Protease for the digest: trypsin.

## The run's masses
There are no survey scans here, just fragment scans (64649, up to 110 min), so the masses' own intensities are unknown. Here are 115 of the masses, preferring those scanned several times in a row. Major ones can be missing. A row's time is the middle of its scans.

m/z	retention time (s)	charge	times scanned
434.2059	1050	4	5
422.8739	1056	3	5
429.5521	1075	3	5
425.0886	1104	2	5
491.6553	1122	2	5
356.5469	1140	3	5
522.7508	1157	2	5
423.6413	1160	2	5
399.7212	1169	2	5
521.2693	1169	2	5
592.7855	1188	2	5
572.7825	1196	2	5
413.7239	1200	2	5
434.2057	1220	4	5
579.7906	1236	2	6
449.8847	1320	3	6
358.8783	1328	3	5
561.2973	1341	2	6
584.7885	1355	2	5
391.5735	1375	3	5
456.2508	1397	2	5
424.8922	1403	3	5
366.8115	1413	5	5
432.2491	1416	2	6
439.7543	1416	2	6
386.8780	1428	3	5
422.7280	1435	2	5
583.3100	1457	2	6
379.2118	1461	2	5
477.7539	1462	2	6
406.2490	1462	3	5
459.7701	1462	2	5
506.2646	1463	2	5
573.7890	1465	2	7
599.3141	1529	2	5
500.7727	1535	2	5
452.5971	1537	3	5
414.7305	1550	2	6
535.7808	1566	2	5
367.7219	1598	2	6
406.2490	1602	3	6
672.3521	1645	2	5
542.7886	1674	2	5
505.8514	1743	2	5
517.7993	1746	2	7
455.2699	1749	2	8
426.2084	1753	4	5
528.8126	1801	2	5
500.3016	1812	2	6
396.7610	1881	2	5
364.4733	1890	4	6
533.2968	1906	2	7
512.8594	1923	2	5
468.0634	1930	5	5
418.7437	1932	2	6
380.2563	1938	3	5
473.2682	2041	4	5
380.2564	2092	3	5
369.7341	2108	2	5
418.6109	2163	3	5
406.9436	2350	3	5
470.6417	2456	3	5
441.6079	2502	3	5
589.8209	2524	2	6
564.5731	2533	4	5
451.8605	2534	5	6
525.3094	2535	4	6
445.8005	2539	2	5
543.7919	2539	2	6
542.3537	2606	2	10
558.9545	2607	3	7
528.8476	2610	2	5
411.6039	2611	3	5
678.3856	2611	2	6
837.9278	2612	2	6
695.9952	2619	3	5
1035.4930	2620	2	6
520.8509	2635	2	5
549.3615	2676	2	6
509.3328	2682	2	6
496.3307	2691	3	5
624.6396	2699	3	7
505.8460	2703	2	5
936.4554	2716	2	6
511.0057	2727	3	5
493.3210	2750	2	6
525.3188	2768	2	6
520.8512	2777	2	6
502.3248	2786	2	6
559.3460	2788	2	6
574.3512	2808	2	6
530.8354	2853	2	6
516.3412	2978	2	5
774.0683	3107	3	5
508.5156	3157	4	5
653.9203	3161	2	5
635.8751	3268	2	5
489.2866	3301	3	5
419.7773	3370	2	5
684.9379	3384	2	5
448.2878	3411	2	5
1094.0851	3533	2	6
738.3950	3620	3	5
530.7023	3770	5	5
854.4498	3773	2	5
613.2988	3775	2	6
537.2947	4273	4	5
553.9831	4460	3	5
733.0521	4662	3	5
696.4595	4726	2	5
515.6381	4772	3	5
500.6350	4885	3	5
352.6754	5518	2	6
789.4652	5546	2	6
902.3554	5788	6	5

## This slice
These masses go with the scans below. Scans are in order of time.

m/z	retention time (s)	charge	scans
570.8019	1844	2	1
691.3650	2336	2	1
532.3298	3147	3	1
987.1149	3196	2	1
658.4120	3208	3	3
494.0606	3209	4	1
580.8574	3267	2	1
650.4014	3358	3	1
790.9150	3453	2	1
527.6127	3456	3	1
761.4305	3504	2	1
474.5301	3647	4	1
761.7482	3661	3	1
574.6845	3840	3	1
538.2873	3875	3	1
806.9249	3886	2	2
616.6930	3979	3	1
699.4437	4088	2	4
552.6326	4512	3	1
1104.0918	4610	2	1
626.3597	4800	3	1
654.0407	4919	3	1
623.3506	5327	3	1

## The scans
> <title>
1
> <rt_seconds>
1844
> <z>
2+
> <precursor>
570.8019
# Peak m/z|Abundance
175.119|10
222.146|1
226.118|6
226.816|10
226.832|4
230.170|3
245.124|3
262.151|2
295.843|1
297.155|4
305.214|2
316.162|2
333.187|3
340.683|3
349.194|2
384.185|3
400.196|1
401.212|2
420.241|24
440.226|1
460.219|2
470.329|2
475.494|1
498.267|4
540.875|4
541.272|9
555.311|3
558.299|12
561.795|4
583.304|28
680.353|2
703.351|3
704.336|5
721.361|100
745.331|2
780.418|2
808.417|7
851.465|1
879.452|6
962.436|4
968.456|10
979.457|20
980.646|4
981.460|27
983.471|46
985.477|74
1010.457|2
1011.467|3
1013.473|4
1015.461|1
Peaks accounted for: y1+ 175.119 | int PQ 226.118 | y2-NH3+ 245.124 | y2+ 262.151 | int PQA 297.155 | tag ion 305.214 | y3-NH3+ 316.162 | y3+ 333.187 | int PQAS 384.185 | b1+ 420.241 | int YPQA 460.219 | y5-NH3+ 541.272 | a2+ 555.311 | y5+ 558.299 | precursor-H2O++ 561.795 | b2+ 583.304 | b3+ 680.353 | y6-H2O+ 703.351 | y6-NH3+ 704.336 | y6+ 721.361 | a4+ 780.418 | b4+ 808.417 | b5+ 879.452
Peptide call: [TMTpro]-DYPQASR
Est. probability: 99%

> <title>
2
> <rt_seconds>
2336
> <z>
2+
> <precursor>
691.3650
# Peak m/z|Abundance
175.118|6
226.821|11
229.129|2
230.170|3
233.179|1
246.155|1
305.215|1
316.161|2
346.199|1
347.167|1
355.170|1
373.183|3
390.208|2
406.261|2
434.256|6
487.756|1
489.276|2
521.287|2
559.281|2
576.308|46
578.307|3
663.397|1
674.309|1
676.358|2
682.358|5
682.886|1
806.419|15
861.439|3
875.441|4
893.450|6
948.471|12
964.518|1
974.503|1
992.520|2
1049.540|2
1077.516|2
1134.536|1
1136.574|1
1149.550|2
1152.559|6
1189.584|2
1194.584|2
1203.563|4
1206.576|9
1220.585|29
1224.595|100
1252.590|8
Peaks accounted for: y1+ 175.118 | y2-NH3+ 229.129 | y2+ 246.155 | tag ion 305.215 | y3-NH3+ 316.161 | y4-NH3+ 373.183 | y4+ 390.208 | a1+ 406.261 | b1+ 434.256 | y5+ 489.276 | b2+ 521.287 | y6-NH3+ 559.281 | y6+ 576.308 | b3+ 578.307 | y7-NH3+ 674.309 | precursor-H2O++ 682.358 | b5+ 806.419 | y9+ 861.439 | b6-H2O+ 875.441 | b6+ 893.450 | y10+ 948.471 | a7+ 964.518 | b7-H2O+ 974.503 | b7+ 992.520 | b8+ 1049.540 | b9+ 1136.574
Peptide call: [TMTpro]-ESGIDSVGSAR
Est. probability: 99%

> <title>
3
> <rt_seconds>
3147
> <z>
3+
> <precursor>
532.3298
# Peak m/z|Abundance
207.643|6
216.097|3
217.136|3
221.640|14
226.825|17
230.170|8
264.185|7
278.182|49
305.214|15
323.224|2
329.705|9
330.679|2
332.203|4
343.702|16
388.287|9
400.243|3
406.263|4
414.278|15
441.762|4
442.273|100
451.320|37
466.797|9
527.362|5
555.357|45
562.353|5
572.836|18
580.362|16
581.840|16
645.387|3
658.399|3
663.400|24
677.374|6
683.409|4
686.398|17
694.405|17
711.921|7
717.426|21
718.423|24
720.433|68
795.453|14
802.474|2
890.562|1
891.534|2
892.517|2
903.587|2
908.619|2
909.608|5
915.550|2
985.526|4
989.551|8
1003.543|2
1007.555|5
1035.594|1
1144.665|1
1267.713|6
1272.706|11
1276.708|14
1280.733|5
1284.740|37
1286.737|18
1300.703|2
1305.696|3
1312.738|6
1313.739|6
Peaks accounted for: tag ion 305.214 | y3++ 332.203 | b1+ 406.263 | y1+ 451.320 | b6++ 466.797 | b8++ 572.836 | b4-H2O+ 645.387 | b4+ 663.400 | y4-NH3+ 802.474 | b6-NH3+ 915.550 | b8+ 1144.665
Peptide call: [TMTpro]-TLGSLRPDK[TMTpro]
Est. probability: 90%

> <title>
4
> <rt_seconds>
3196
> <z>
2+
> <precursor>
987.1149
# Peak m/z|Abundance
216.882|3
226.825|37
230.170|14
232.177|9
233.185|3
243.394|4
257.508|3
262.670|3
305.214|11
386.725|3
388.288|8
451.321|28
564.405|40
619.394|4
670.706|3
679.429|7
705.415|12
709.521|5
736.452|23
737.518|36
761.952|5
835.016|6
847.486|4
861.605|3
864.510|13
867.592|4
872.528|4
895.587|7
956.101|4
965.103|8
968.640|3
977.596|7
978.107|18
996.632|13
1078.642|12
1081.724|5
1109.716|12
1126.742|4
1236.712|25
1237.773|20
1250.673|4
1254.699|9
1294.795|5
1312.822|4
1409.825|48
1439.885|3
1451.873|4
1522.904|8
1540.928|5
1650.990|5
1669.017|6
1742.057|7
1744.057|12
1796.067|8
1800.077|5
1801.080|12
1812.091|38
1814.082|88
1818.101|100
Peaks accounted for: tag ion 305.214 | y1+ 451.321 | y2+ 564.405 | b6++ 619.394 | y3+ 679.429 | b8++ 705.415 | a1+ 709.521 | y4+ 736.452 | b1+ 737.518 | b9++ 761.952 | y5-NH3+ 847.486 | y5+ 864.510 | a3+ 867.592 | b3+ 895.587 | a4+ 968.640 | y6+ 977.596 | precursor-H2O++ 978.107 | b4+ 996.632 | y7+ 1078.642 | a5+ 1081.724 | b5+ 1109.716 | y9+ 1236.712 | b6+ 1237.773 | b7+ 1294.795 | b8+ 1409.825 | b9+ 1522.904
Peptide call: [TMTpro]-K[TMTpro]GTTLQGDLK[TMTpro]
Est. probability: 99%

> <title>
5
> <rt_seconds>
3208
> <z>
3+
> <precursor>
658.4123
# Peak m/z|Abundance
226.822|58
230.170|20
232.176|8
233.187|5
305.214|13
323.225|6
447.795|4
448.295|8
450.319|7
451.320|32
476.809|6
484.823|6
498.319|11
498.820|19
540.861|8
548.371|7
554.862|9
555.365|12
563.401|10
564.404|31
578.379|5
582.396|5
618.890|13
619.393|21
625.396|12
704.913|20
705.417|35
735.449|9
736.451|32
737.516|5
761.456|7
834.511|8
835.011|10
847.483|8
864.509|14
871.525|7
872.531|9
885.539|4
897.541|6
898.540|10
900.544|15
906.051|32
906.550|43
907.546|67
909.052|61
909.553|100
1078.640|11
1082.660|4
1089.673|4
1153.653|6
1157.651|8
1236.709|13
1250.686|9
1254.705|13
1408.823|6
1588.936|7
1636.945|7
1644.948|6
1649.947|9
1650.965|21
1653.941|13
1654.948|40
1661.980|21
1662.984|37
The same neutral mass as scan 4, at another charge and at about the same time. Recurring here: that scan's b6++, b8++, y1+, y2+, y4+, y5+, y7+ and y9+.
Peaks accounted for: tag ion 305.214 | b3++ 448.295 | y1+ 451.320 | b4++ 498.820 | b5++ 555.365 | y2+ 564.404 | b6++ 619.393 | b8++ 705.417 | y4+ 736.451 | b1+ 737.516 | y5-NH3+ 847.483 | y5+ 864.509 | y7+ 1078.640 | y9+ 1236.709
Peptide call: [TMTpro]-K[TMTpro]GTTLQGDLK[TMTpro]
Est. probability: 99%

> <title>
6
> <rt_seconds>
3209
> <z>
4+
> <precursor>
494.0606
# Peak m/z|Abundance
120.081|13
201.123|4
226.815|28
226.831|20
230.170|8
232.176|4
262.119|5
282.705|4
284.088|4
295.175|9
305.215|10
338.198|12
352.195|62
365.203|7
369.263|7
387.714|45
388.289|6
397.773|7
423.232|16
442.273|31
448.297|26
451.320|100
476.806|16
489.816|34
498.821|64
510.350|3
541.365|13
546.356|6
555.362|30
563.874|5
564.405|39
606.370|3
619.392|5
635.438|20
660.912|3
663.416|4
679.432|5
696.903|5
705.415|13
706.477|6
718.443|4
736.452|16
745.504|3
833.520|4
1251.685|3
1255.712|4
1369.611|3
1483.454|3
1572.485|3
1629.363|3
Same neutral mass as scan 5, in a different charge state and at about the same time. Recurring here: scan 5's b3++, b4++, b5++, b6++, b8++, y1+, y2+ and y4+.
Peaks accounted for: y2++ 282.705 | tag ion 305.215 | b1++ 369.263 | b2++ 397.773 | b3++ 448.297 | y1+ 451.320 | b4-H2O++ 489.816 | b4++ 498.821 | b5-H2O++ 546.356 | b5++ 555.362 | y2+ 564.405 | b6++ 619.392 | y3+ 679.432 | b8-NH3++ 696.903 | b8++ 705.415 | y4-H2O+ 718.443 | y4+ 736.452
Peptide call: [TMTpro]-K[TMTpro]GTTLQGDLK[TMTpro]
Est. probability: 99%

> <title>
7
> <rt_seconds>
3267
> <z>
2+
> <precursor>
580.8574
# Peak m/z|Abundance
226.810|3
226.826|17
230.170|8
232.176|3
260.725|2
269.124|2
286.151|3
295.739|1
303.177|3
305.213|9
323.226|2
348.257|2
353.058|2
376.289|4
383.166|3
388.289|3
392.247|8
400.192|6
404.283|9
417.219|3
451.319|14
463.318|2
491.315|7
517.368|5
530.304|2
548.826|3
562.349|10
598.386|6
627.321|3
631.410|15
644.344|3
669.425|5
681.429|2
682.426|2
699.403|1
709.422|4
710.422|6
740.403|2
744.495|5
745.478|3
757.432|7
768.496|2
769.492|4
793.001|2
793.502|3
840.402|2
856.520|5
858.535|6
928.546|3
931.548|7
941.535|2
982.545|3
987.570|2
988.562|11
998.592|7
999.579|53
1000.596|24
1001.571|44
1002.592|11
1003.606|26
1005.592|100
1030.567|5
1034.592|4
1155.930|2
Peaks accounted for: y2-NH3+ 286.151 | y2+ 303.177 | tag ion 305.213 | a1+ 376.289 | y3-NH3+ 400.192 | b1+ 404.283 | y3+ 417.219 | b2+ 517.368 | y4+ 530.304 | y5-NH3+ 627.321 | b3+ 631.410 | y5+ 644.344 | y6-NH3+ 740.403 | b4+ 744.495 | y6+ 757.432 | b5+ 858.535
Peptide call: [TMTpro]-VLNLNQR
Est. probability: 90%

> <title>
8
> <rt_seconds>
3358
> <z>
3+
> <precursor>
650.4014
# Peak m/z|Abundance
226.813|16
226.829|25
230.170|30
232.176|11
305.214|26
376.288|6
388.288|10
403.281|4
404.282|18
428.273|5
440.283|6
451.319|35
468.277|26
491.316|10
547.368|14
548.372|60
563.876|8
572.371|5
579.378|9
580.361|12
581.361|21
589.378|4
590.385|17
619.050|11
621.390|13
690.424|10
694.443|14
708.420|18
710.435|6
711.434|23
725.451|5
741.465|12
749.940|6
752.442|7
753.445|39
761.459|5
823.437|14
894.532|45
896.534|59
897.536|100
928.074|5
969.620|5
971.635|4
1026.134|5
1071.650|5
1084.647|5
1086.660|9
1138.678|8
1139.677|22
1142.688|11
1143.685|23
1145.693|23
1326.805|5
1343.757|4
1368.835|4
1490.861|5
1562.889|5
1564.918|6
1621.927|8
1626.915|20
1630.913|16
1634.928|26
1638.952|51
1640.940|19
Peaks accounted for: tag ion 305.214 | a1+ 440.283 | y1+ 451.319 | b1+ 468.277 | b4++ 563.876 | y2+ 579.378 | b2+ 581.361 | b5++ 621.390 | b3+ 694.443 | y3+ 708.420 | y7++ 741.465 | b7++ 749.940 | y6+ 1368.835
Peptide call: [TMTpro]-YIIK[TMTpro]DEQK[TMTpro]
Est. probability: 99%

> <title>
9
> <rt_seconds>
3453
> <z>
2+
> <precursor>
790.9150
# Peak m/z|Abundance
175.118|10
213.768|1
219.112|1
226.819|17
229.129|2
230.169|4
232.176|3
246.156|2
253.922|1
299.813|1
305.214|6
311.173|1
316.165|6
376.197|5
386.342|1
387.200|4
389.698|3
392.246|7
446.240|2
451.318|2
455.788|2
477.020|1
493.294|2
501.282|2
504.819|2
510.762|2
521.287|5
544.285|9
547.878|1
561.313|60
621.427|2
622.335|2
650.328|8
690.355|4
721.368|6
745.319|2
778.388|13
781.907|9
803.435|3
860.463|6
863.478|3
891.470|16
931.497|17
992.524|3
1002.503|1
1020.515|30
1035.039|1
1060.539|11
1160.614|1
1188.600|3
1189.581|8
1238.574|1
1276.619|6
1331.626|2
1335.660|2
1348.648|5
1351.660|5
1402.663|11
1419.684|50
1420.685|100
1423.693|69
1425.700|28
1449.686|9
Peaks accounted for: y1+ 175.118 | y2-NH3+ 229.129 | y2+ 246.156 | tag ion 305.214 | int PAF 316.165 | y3-NH3+ 376.197 | int PAFA 387.200 | b1+ 392.246 | a2+ 493.294 | b2+ 521.287 | y5-NH3+ 544.285 | y5+ 561.313 | a3+ 622.335 | b3+ 650.328 | y6+ 690.355 | b4+ 721.368 | b5+ 778.388 | precursor-H2O++ 781.907 | y7+ 803.435 | y8+ 860.463 | a6+ 863.478 | b6+ 891.470 | y9+ 931.497 | a7+ 992.524 | b7-H2O+ 1002.503 | b7+ 1020.515 | y10+ 1060.539 | a9+ 1160.614 | b9+ 1188.600 | y11+ 1189.581 | b10+ 1335.660
Peptide call: [TMTpro]-SEEAGLEPAFAR
Est. probability: 99%

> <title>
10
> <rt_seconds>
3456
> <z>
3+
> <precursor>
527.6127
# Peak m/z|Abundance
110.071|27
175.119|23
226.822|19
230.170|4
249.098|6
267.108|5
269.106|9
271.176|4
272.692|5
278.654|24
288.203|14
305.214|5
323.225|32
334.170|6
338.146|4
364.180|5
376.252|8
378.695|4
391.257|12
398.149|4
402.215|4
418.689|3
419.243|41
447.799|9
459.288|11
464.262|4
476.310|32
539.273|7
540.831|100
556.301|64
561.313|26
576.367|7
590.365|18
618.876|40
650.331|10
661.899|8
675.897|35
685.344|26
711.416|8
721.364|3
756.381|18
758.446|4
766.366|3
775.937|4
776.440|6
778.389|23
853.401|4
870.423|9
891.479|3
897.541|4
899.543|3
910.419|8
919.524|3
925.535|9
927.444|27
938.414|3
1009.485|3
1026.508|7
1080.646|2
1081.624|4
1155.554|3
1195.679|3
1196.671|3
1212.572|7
The same neutral mass as scan 9, at another charge and at about the same time. Recurring here: scan 9's b3+, b4+, b5+, b6+, y1+ and y5+.
Peaks accounted for: y1+ 175.119 | tag ion 305.214 | y4+ 464.262 | y5+ 561.313 | b3+ 650.331 | b4+ 721.364 | b5+ 778.389 | b6+ 891.479
Peptide call: [TMTpro]-SEEAGLEPAFAR
Est. probability: 90%

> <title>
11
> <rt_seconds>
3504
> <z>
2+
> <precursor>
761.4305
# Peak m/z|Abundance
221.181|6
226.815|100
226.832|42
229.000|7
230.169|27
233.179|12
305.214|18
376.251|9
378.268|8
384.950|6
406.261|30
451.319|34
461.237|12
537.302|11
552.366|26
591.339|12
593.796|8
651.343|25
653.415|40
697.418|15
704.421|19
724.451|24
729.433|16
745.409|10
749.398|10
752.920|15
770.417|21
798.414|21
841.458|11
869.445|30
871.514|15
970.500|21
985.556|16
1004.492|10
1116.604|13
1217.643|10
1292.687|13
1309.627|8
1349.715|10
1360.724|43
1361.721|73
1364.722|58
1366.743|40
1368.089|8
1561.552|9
Peaks accounted for: tag ion 305.214 | a1+ 378.268 | b1+ 406.261 | y1+ 451.319 | b2+ 537.302 | y2+ 552.366 | b3+ 651.343 | y3+ 653.415 | y4+ 724.451 | precursor-NH3++ 752.920 | a4+ 770.417 | b4+ 798.414 | a5+ 841.458 | b5+ 869.445 | y5+ 871.514 | b6+ 970.500 | y6+ 985.556 | y7+ 1116.604
Peptide call: [TMTpro]-TMNFATTK[TMTpro]
Est. probability: 99%

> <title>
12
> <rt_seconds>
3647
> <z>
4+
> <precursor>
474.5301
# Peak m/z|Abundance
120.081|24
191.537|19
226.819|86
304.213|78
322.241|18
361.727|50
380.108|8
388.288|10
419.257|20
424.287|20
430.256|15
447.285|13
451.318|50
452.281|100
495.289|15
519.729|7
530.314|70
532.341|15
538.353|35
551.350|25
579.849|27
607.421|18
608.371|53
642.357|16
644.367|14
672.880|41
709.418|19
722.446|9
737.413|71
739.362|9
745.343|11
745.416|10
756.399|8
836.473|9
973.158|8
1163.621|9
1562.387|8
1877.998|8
Peaks accounted for: imm. F 120.081 | y2++ 304.213 | y3++ 361.727 | a1+ 424.287 | y4++ 430.256 | b1+ 452.281 | y6++ 530.314 | b2+ 551.350 | y7++ 579.849 | y2+ 607.421 | b3+ 608.371 | y8++ 644.367 | y9++ 672.880 | a4+ 709.418 | y3+ 722.446 | b4+ 737.413
Peptide call: [TMTpro]-FVGEVLSHN[Deamidated]K[TMTpro]R
Est. probability: 99%

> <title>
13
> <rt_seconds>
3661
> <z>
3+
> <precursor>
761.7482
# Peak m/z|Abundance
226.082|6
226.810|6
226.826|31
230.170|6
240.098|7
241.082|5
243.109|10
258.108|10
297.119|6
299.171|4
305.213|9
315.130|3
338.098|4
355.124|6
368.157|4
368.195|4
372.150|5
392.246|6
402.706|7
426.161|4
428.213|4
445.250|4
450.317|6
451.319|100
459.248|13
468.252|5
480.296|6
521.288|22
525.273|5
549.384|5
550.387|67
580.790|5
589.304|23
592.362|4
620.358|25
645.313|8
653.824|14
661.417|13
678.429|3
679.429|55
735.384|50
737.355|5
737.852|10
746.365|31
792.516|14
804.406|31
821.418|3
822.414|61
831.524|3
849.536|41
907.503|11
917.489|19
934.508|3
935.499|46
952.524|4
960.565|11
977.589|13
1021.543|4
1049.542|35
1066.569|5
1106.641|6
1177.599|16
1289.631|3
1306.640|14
Peaks accounted for: int QE-H2O 240.098 | int NQ 243.109 | int QE 258.108 | int EQG-H2O 297.119 | int QGL 299.171 | tag ion 305.213 | int EQG 315.130 | int NQE 372.150 | b1+ 392.246 | int EQGL 428.213 | y1+ 451.319 | y6-H2O++ 480.296 | b2+ 521.288 | y2+ 550.387 | a3+ 592.362 | b3+ 620.358 | y3-H2O+ 661.417 | y3+ 679.429 | b4+ 735.384 | y4+ 792.516 | b5-H2O+ 804.406 | b5+ 822.414 | y5-H2O+ 831.524 | y5+ 849.536 | a6+ 907.503 | b6-H2O+ 917.489 | b6+ 935.499 | y6-NH3+ 960.565 | y6+ 977.589 | a7+ 1021.543 | b7+ 1049.542 | y7+ 1106.641 | b8+ 1177.599 | b9+ 1306.640
Peptide call: [TMTpro]-SEVDSLNQEQGLEVK[TMTpro]
Est. probability: 99%

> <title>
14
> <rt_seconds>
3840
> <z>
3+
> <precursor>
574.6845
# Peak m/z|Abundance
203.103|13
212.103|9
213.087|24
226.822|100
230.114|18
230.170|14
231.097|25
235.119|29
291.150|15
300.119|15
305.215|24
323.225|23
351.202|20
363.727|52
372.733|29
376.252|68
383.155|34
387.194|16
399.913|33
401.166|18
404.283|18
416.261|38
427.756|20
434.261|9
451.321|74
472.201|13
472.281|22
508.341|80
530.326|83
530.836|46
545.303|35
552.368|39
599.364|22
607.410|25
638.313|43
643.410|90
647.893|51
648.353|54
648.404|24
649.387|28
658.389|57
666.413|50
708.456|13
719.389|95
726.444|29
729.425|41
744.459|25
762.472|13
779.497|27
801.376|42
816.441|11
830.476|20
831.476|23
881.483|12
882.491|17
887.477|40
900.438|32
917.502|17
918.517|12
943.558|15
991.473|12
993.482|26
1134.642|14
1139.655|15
Peaks accounted for: tag ion 305.215 | b1+ 376.252 | y1+ 451.321 | b3+ 530.326 | y2+ 552.368 | b4+ 643.410 | y3-H2O+ 648.404 | y3-NH3+ 649.387 | y3+ 666.413 | b5-H2O+ 726.444 | b5+ 744.459 | y4-NH3+ 762.472 | y4+ 779.497 | b7+ 943.558
Peptide call: [TMTpro]-APGLTQALNTK[TMTpro]
Est. probability: 99%

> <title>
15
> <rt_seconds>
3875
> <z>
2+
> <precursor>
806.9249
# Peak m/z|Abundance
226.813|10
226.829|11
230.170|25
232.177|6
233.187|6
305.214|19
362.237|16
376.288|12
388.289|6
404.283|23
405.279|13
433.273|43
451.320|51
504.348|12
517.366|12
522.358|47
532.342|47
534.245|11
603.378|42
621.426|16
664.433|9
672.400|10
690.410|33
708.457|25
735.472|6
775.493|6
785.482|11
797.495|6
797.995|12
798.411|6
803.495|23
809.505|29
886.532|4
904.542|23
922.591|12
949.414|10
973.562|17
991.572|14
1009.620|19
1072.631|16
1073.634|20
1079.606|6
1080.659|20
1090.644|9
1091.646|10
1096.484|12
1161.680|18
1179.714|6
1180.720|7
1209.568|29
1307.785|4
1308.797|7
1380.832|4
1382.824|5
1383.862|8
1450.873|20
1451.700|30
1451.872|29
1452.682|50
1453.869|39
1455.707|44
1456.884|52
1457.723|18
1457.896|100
Peaks accounted for: tag ion 305.214 | a1+ 376.288 | b1+ 404.283 | b2+ 517.366 | y4+ 534.245 | b3+ 664.433 | b4+ 735.472 | precursor-NH3++ 798.411 | y8+ 949.414 | b7+ 1079.606 | y9+ 1096.484 | y10+ 1209.568
Peptide call: [TMTpro]-VLFAQSEMNNR
Est. probability: 90%
Probable second peptide in the scan: [TMTpro]-GAVASLTSVAK[TMTpro] (2+, m/z 806.50): b2+ 433.273 | y1+ 451.320 | y2+ 522.358 | b3+ 532.342 | b4+ 603.378 | y3+ 621.426 | b5+ 690.410 | y4+ 708.457 | b6+ 803.495 | y5+ 809.505 | b7+ 904.542 | y6+ 922.591 | b8+ 991.572 | y7+ 1009.620 | y8+ 1080.659 | b9+ 1090.644 | b10+ 1161.680

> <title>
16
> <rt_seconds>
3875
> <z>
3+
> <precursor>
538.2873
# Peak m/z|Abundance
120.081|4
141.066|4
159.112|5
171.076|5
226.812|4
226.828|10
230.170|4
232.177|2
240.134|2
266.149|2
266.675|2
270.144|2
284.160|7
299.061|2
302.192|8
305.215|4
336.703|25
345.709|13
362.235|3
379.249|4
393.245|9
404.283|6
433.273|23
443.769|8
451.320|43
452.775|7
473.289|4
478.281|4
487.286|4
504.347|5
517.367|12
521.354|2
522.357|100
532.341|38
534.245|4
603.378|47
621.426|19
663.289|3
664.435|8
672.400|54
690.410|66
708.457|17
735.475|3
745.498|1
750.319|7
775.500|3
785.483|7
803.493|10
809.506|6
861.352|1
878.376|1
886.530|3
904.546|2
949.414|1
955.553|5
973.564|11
Same neutral mass as scan 15, at another charge and at about the same time. The peaks in common include that scan's b1+, b2+, b3+, b4+, y4+ and y8+.
Peaks accounted for: imm. F 120.081 | tag ion 305.215 | b1+ 404.283 | b2+ 517.367 | y4+ 534.245 | y5+ 663.289 | b3+ 664.435 | b4+ 735.475 | y6+ 750.319 | y7-NH3+ 861.352 | y7+ 878.376 | y8+ 949.414
Peptide call: [TMTpro]-VLFAQSEMNNR
Est. probability: 90%
Probable second peptide in the scan: [TMTpro]-GAVASLTSVAK[TMTpro] (3+, m/z 538.00): b2+ 433.273 | y1+ 451.320 | y2+ 522.357 | b3+ 532.341 | b4+ 603.378 | y3+ 621.426 | b5+ 690.410 | y4+ 708.457 | b6+ 803.493 | y5+ 809.506 | b7+ 904.546

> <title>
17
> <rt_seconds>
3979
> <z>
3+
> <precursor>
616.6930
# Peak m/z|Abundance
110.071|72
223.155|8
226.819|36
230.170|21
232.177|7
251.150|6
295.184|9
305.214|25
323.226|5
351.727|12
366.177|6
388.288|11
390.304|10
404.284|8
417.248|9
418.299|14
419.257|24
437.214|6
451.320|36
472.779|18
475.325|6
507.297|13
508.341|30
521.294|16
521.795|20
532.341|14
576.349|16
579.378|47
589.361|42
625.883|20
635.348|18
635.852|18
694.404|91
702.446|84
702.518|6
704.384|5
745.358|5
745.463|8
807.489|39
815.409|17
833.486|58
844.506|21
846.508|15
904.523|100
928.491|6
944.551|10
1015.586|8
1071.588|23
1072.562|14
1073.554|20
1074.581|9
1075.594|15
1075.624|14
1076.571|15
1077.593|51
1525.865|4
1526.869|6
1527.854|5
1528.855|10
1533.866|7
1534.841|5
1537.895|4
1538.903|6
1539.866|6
Peaks accounted for: imm. H 110.071 | int HI-CO 223.155 | int HI 251.150 | tag ion 305.214 | int HID 366.177 | b1+ 419.257 | int AHID 437.214 | y1+ 451.320 | y6++ 472.779 | y2+ 508.341 | b7++ 521.294 | b7++ M+1 521.795 | b2+ 532.341 | y3+ 579.378 | b3+ 589.361 | b9++ 635.348 | b9++ M+1 635.852 | y4+ 694.404 | b4+ 702.446 | y5+ 807.489 | b5+ 833.486 | b6+ 904.523 | y6+ 944.551 | y7+ 1015.586
Peptide call: [TMTpro]-NIGIMAHIDAGK[TMTpro]
Est. probability: 99%

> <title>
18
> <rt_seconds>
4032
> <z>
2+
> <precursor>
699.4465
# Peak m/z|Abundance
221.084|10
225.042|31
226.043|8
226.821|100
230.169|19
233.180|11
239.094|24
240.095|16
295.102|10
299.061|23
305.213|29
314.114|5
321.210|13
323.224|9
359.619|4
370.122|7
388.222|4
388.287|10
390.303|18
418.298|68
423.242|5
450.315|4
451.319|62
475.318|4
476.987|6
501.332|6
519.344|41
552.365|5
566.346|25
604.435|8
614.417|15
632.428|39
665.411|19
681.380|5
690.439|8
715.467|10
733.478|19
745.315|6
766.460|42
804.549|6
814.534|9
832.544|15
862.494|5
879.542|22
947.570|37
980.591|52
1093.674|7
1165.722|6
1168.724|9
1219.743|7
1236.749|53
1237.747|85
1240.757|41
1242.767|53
Peaks accounted for: tag ion 305.213 | a1+ 390.303 | b1+ 418.298 | y1+ 451.319 | b2-H2O+ 501.332 | b2+ 519.344 | y2+ 566.346 | a3+ 604.435 | b3-H2O+ 614.417 | b3+ 632.428 | y3+ 665.411 | precursor-H2O++ 690.439 | b4-H2O+ 715.467 | b4+ 733.478 | y4+ 766.460 | a5+ 804.549 | b5-H2O+ 814.534 | b5+ 832.544 | y5+ 879.542 | b6+ 947.570 | y6+ 980.591
Peptide call: [TMTpro]-LTITVDK[TMTpro]
Est. probability: 99%

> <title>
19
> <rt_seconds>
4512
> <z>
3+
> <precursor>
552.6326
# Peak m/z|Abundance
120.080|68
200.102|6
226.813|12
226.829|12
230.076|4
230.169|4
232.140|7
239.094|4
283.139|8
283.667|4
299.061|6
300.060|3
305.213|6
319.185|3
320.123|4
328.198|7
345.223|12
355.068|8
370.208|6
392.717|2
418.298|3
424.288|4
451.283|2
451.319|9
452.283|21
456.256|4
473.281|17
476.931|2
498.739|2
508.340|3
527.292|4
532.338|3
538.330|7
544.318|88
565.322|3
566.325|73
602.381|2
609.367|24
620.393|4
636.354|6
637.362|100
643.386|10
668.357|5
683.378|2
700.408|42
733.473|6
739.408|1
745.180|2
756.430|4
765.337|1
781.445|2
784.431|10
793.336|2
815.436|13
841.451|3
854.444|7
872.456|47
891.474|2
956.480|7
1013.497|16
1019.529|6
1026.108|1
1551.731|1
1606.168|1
Peaks accounted for: imm. F 120.080 | int AQ 200.102 | int GDG 230.076 | y2+ 232.140 | tag ion 305.213 | int FGD 320.123 | y3-NH3+ 328.198 | y3+ 345.223 | int AQLG 370.208 | a1+ 424.288 | b1+ 452.283 | y4-NH3+ 456.256 | y4+ 473.281 | y5-NH3+ 527.292 | a2+ 538.330 | y5+ 544.318 | b2+ 566.325 | a3+ 609.367 | b3+ 637.362 | y6+ 643.386 | y7-NH3+ 683.378 | y7+ 700.408 | a4+ 756.430 | b4+ 784.431 | y8+ 815.436 | b5+ 841.451 | y9-H2O+ 854.444 | y9+ 872.456 | b6+ 956.480 | b7+ 1013.497 | y10+ 1019.529
Peptide call: [TMTpro]-FNAFGDGVAQLGR
Est. probability: 99%

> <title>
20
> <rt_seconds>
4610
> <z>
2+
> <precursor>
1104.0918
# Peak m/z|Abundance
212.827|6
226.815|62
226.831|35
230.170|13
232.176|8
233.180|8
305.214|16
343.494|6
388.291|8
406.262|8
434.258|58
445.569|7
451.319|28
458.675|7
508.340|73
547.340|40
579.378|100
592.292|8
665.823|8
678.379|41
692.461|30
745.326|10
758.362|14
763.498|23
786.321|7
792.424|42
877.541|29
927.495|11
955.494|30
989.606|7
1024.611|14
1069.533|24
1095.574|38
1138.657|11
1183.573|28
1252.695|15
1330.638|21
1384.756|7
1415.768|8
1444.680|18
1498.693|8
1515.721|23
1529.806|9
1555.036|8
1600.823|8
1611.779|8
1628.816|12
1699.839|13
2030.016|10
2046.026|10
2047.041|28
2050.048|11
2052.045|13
Peaks accounted for: tag ion 305.214 | a1+ 406.262 | b1+ 434.258 | y1+ 451.319 | y2+ 508.340 | b2+ 547.340 | y3+ 579.378 | b3+ 678.379 | y4+ 692.461 | y5+ 763.498 | b4+ 792.424 | y6+ 877.541 | a5+ 927.495 | b5+ 955.494 | y7+ 1024.611 | b6+ 1069.533 | precursor-NH3++ 1095.574 | y8+ 1138.657 | b7+ 1183.573 | y9+ 1252.695 | b8+ 1330.638 | y10+ 1415.768 | b9+ 1444.680 | b10-NH3+ 1498.693 | b10+ 1515.721 | y11+ 1529.806 | b11-NH3+ 1611.779 | b11+ 1628.816 | b12+ 1699.839
Peptide call: [TMTpro]-ELMNYNNFNAIAGK[TMTpro]
Est. probability: 99%

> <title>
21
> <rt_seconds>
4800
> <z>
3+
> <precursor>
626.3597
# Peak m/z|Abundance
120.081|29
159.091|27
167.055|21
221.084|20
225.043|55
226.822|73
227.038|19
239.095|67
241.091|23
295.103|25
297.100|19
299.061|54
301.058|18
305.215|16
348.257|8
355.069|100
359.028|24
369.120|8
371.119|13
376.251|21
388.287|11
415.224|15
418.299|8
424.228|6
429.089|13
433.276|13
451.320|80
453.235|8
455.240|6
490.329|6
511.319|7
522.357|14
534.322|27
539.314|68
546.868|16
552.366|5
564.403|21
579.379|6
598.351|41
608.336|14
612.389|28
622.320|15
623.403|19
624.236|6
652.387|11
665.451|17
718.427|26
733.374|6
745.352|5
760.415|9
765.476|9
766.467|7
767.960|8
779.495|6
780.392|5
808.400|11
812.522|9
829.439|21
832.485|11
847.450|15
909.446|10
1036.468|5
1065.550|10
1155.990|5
Peaks accounted for: imm. F 120.081 | tag ion 305.215 | b1+ 433.276 | y1+ 451.320 | b2+ 534.322 | y2+ 564.403 | y3+ 665.451 | b4+ 760.415 | y4+ 812.522 | b5-H2O+ 829.439 | b5+ 847.450 | b7+ 1065.550
Peptide call: [TMTpro]-QTPESFAFTLK[TMTpro]
Est. probability: 99%

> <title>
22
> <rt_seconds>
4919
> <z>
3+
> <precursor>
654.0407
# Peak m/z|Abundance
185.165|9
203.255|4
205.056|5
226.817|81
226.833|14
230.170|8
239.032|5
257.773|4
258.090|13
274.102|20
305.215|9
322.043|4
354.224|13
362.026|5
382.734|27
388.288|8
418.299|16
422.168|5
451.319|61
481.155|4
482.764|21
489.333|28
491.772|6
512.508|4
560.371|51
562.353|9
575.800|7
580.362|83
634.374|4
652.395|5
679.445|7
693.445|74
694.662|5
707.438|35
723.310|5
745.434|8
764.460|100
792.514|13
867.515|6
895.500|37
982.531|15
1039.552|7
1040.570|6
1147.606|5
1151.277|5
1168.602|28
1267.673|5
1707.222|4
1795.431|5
Peaks accounted for: int SGE 274.102 | tag ion 305.215 | b1+ 418.299 | y1+ 451.319 | b2+ 489.333 | b3+ 560.371 | y2-H2O+ 562.353 | y2+ 580.362 | a4+ 679.445 | y3+ 693.445 | b4+ 707.438 | b5+ 764.460 | y4+ 792.514 | b6+ 895.500 | b7+ 982.531 | b8+ 1039.552 | b9+ 1168.602 | b10+ 1267.673
Peptide call: [TMTpro]-LAAFGMSGEVIEK[TMTpro]
Est. probability: 99%

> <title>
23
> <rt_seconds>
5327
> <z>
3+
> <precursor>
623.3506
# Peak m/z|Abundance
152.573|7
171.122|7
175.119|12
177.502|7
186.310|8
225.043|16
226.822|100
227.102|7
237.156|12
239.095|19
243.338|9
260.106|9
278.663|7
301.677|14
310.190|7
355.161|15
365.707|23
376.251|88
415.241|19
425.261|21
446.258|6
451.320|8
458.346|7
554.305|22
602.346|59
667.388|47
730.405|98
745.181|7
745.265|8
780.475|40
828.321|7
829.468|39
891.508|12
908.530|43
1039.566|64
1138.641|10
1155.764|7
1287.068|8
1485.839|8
Peaks accounted for: y1+ 175.119 | int PE 227.102 | int MQ 260.106 | int PEQ 355.161 | b1+ 376.251 | y3+ 425.261 | y7-NH3++ 446.258 | y4+ 554.305 | b3+ 602.346 | y5+ 667.388 | b4+ 730.405 | y6+ 780.475 | b5+ 829.468 | y7-NH3+ 891.508 | y7+ 908.530 | y8+ 1039.566 | y9+ 1138.641
Peptide call: [TMTpro]-APEQVMQLIEHLR
Est. probability: 99%

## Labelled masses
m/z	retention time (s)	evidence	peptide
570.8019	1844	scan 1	[TMTpro]-DYPQASR
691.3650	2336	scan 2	[TMTpro]-ESGIDSVGSAR
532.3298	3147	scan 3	[TMTpro]-TLGSLRPDK[TMTpro]
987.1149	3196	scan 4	[TMTpro]-K[TMTpro]GTTLQGDLK[TMTpro]
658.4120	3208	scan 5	[TMTpro]-K[TMTpro]GTTLQGDLK[TMTpro]
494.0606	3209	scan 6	[TMTpro]-K[TMTpro]GTTLQGDLK[TMTpro]
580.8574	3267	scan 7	[TMTpro]-VLNLNQR
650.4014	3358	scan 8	[TMTpro]-YIIK[TMTpro]DEQK[TMTpro]
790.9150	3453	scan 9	[TMTpro]-SEEAGLEPAFAR
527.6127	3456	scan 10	[TMTpro]-SEEAGLEPAFAR
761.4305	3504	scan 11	[TMTpro]-TMNFATTK[TMTpro]
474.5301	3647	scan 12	[TMTpro]-FVGEVLSHN[Deamidated]K[TMTpro]R
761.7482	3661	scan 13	[TMTpro]-SEVDSLNQEQGLEVK[TMTpro]
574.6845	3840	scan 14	[TMTpro]-APGLTQALNTK[TMTpro]
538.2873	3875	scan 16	[TMTpro]-VLFAQSEMNNR
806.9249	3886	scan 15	[TMTpro]-VLFAQSEMNNR
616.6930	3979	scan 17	[TMTpro]-NIGIMAHIDAGK[TMTpro]
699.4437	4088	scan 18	[TMTpro]-LTITVDK[TMTpro]
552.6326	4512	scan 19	[TMTpro]-FNAFGDGVAQLGR
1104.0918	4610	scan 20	[TMTpro]-ELMNYNNFNAIAGK[TMTpro]
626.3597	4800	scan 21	[TMTpro]-QTPESFAFTLK[TMTpro]
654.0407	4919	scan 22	[TMTpro]-LAAFGMSGEVIEK[TMTpro]
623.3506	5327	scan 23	[TMTpro]-APEQVMQLIEHLR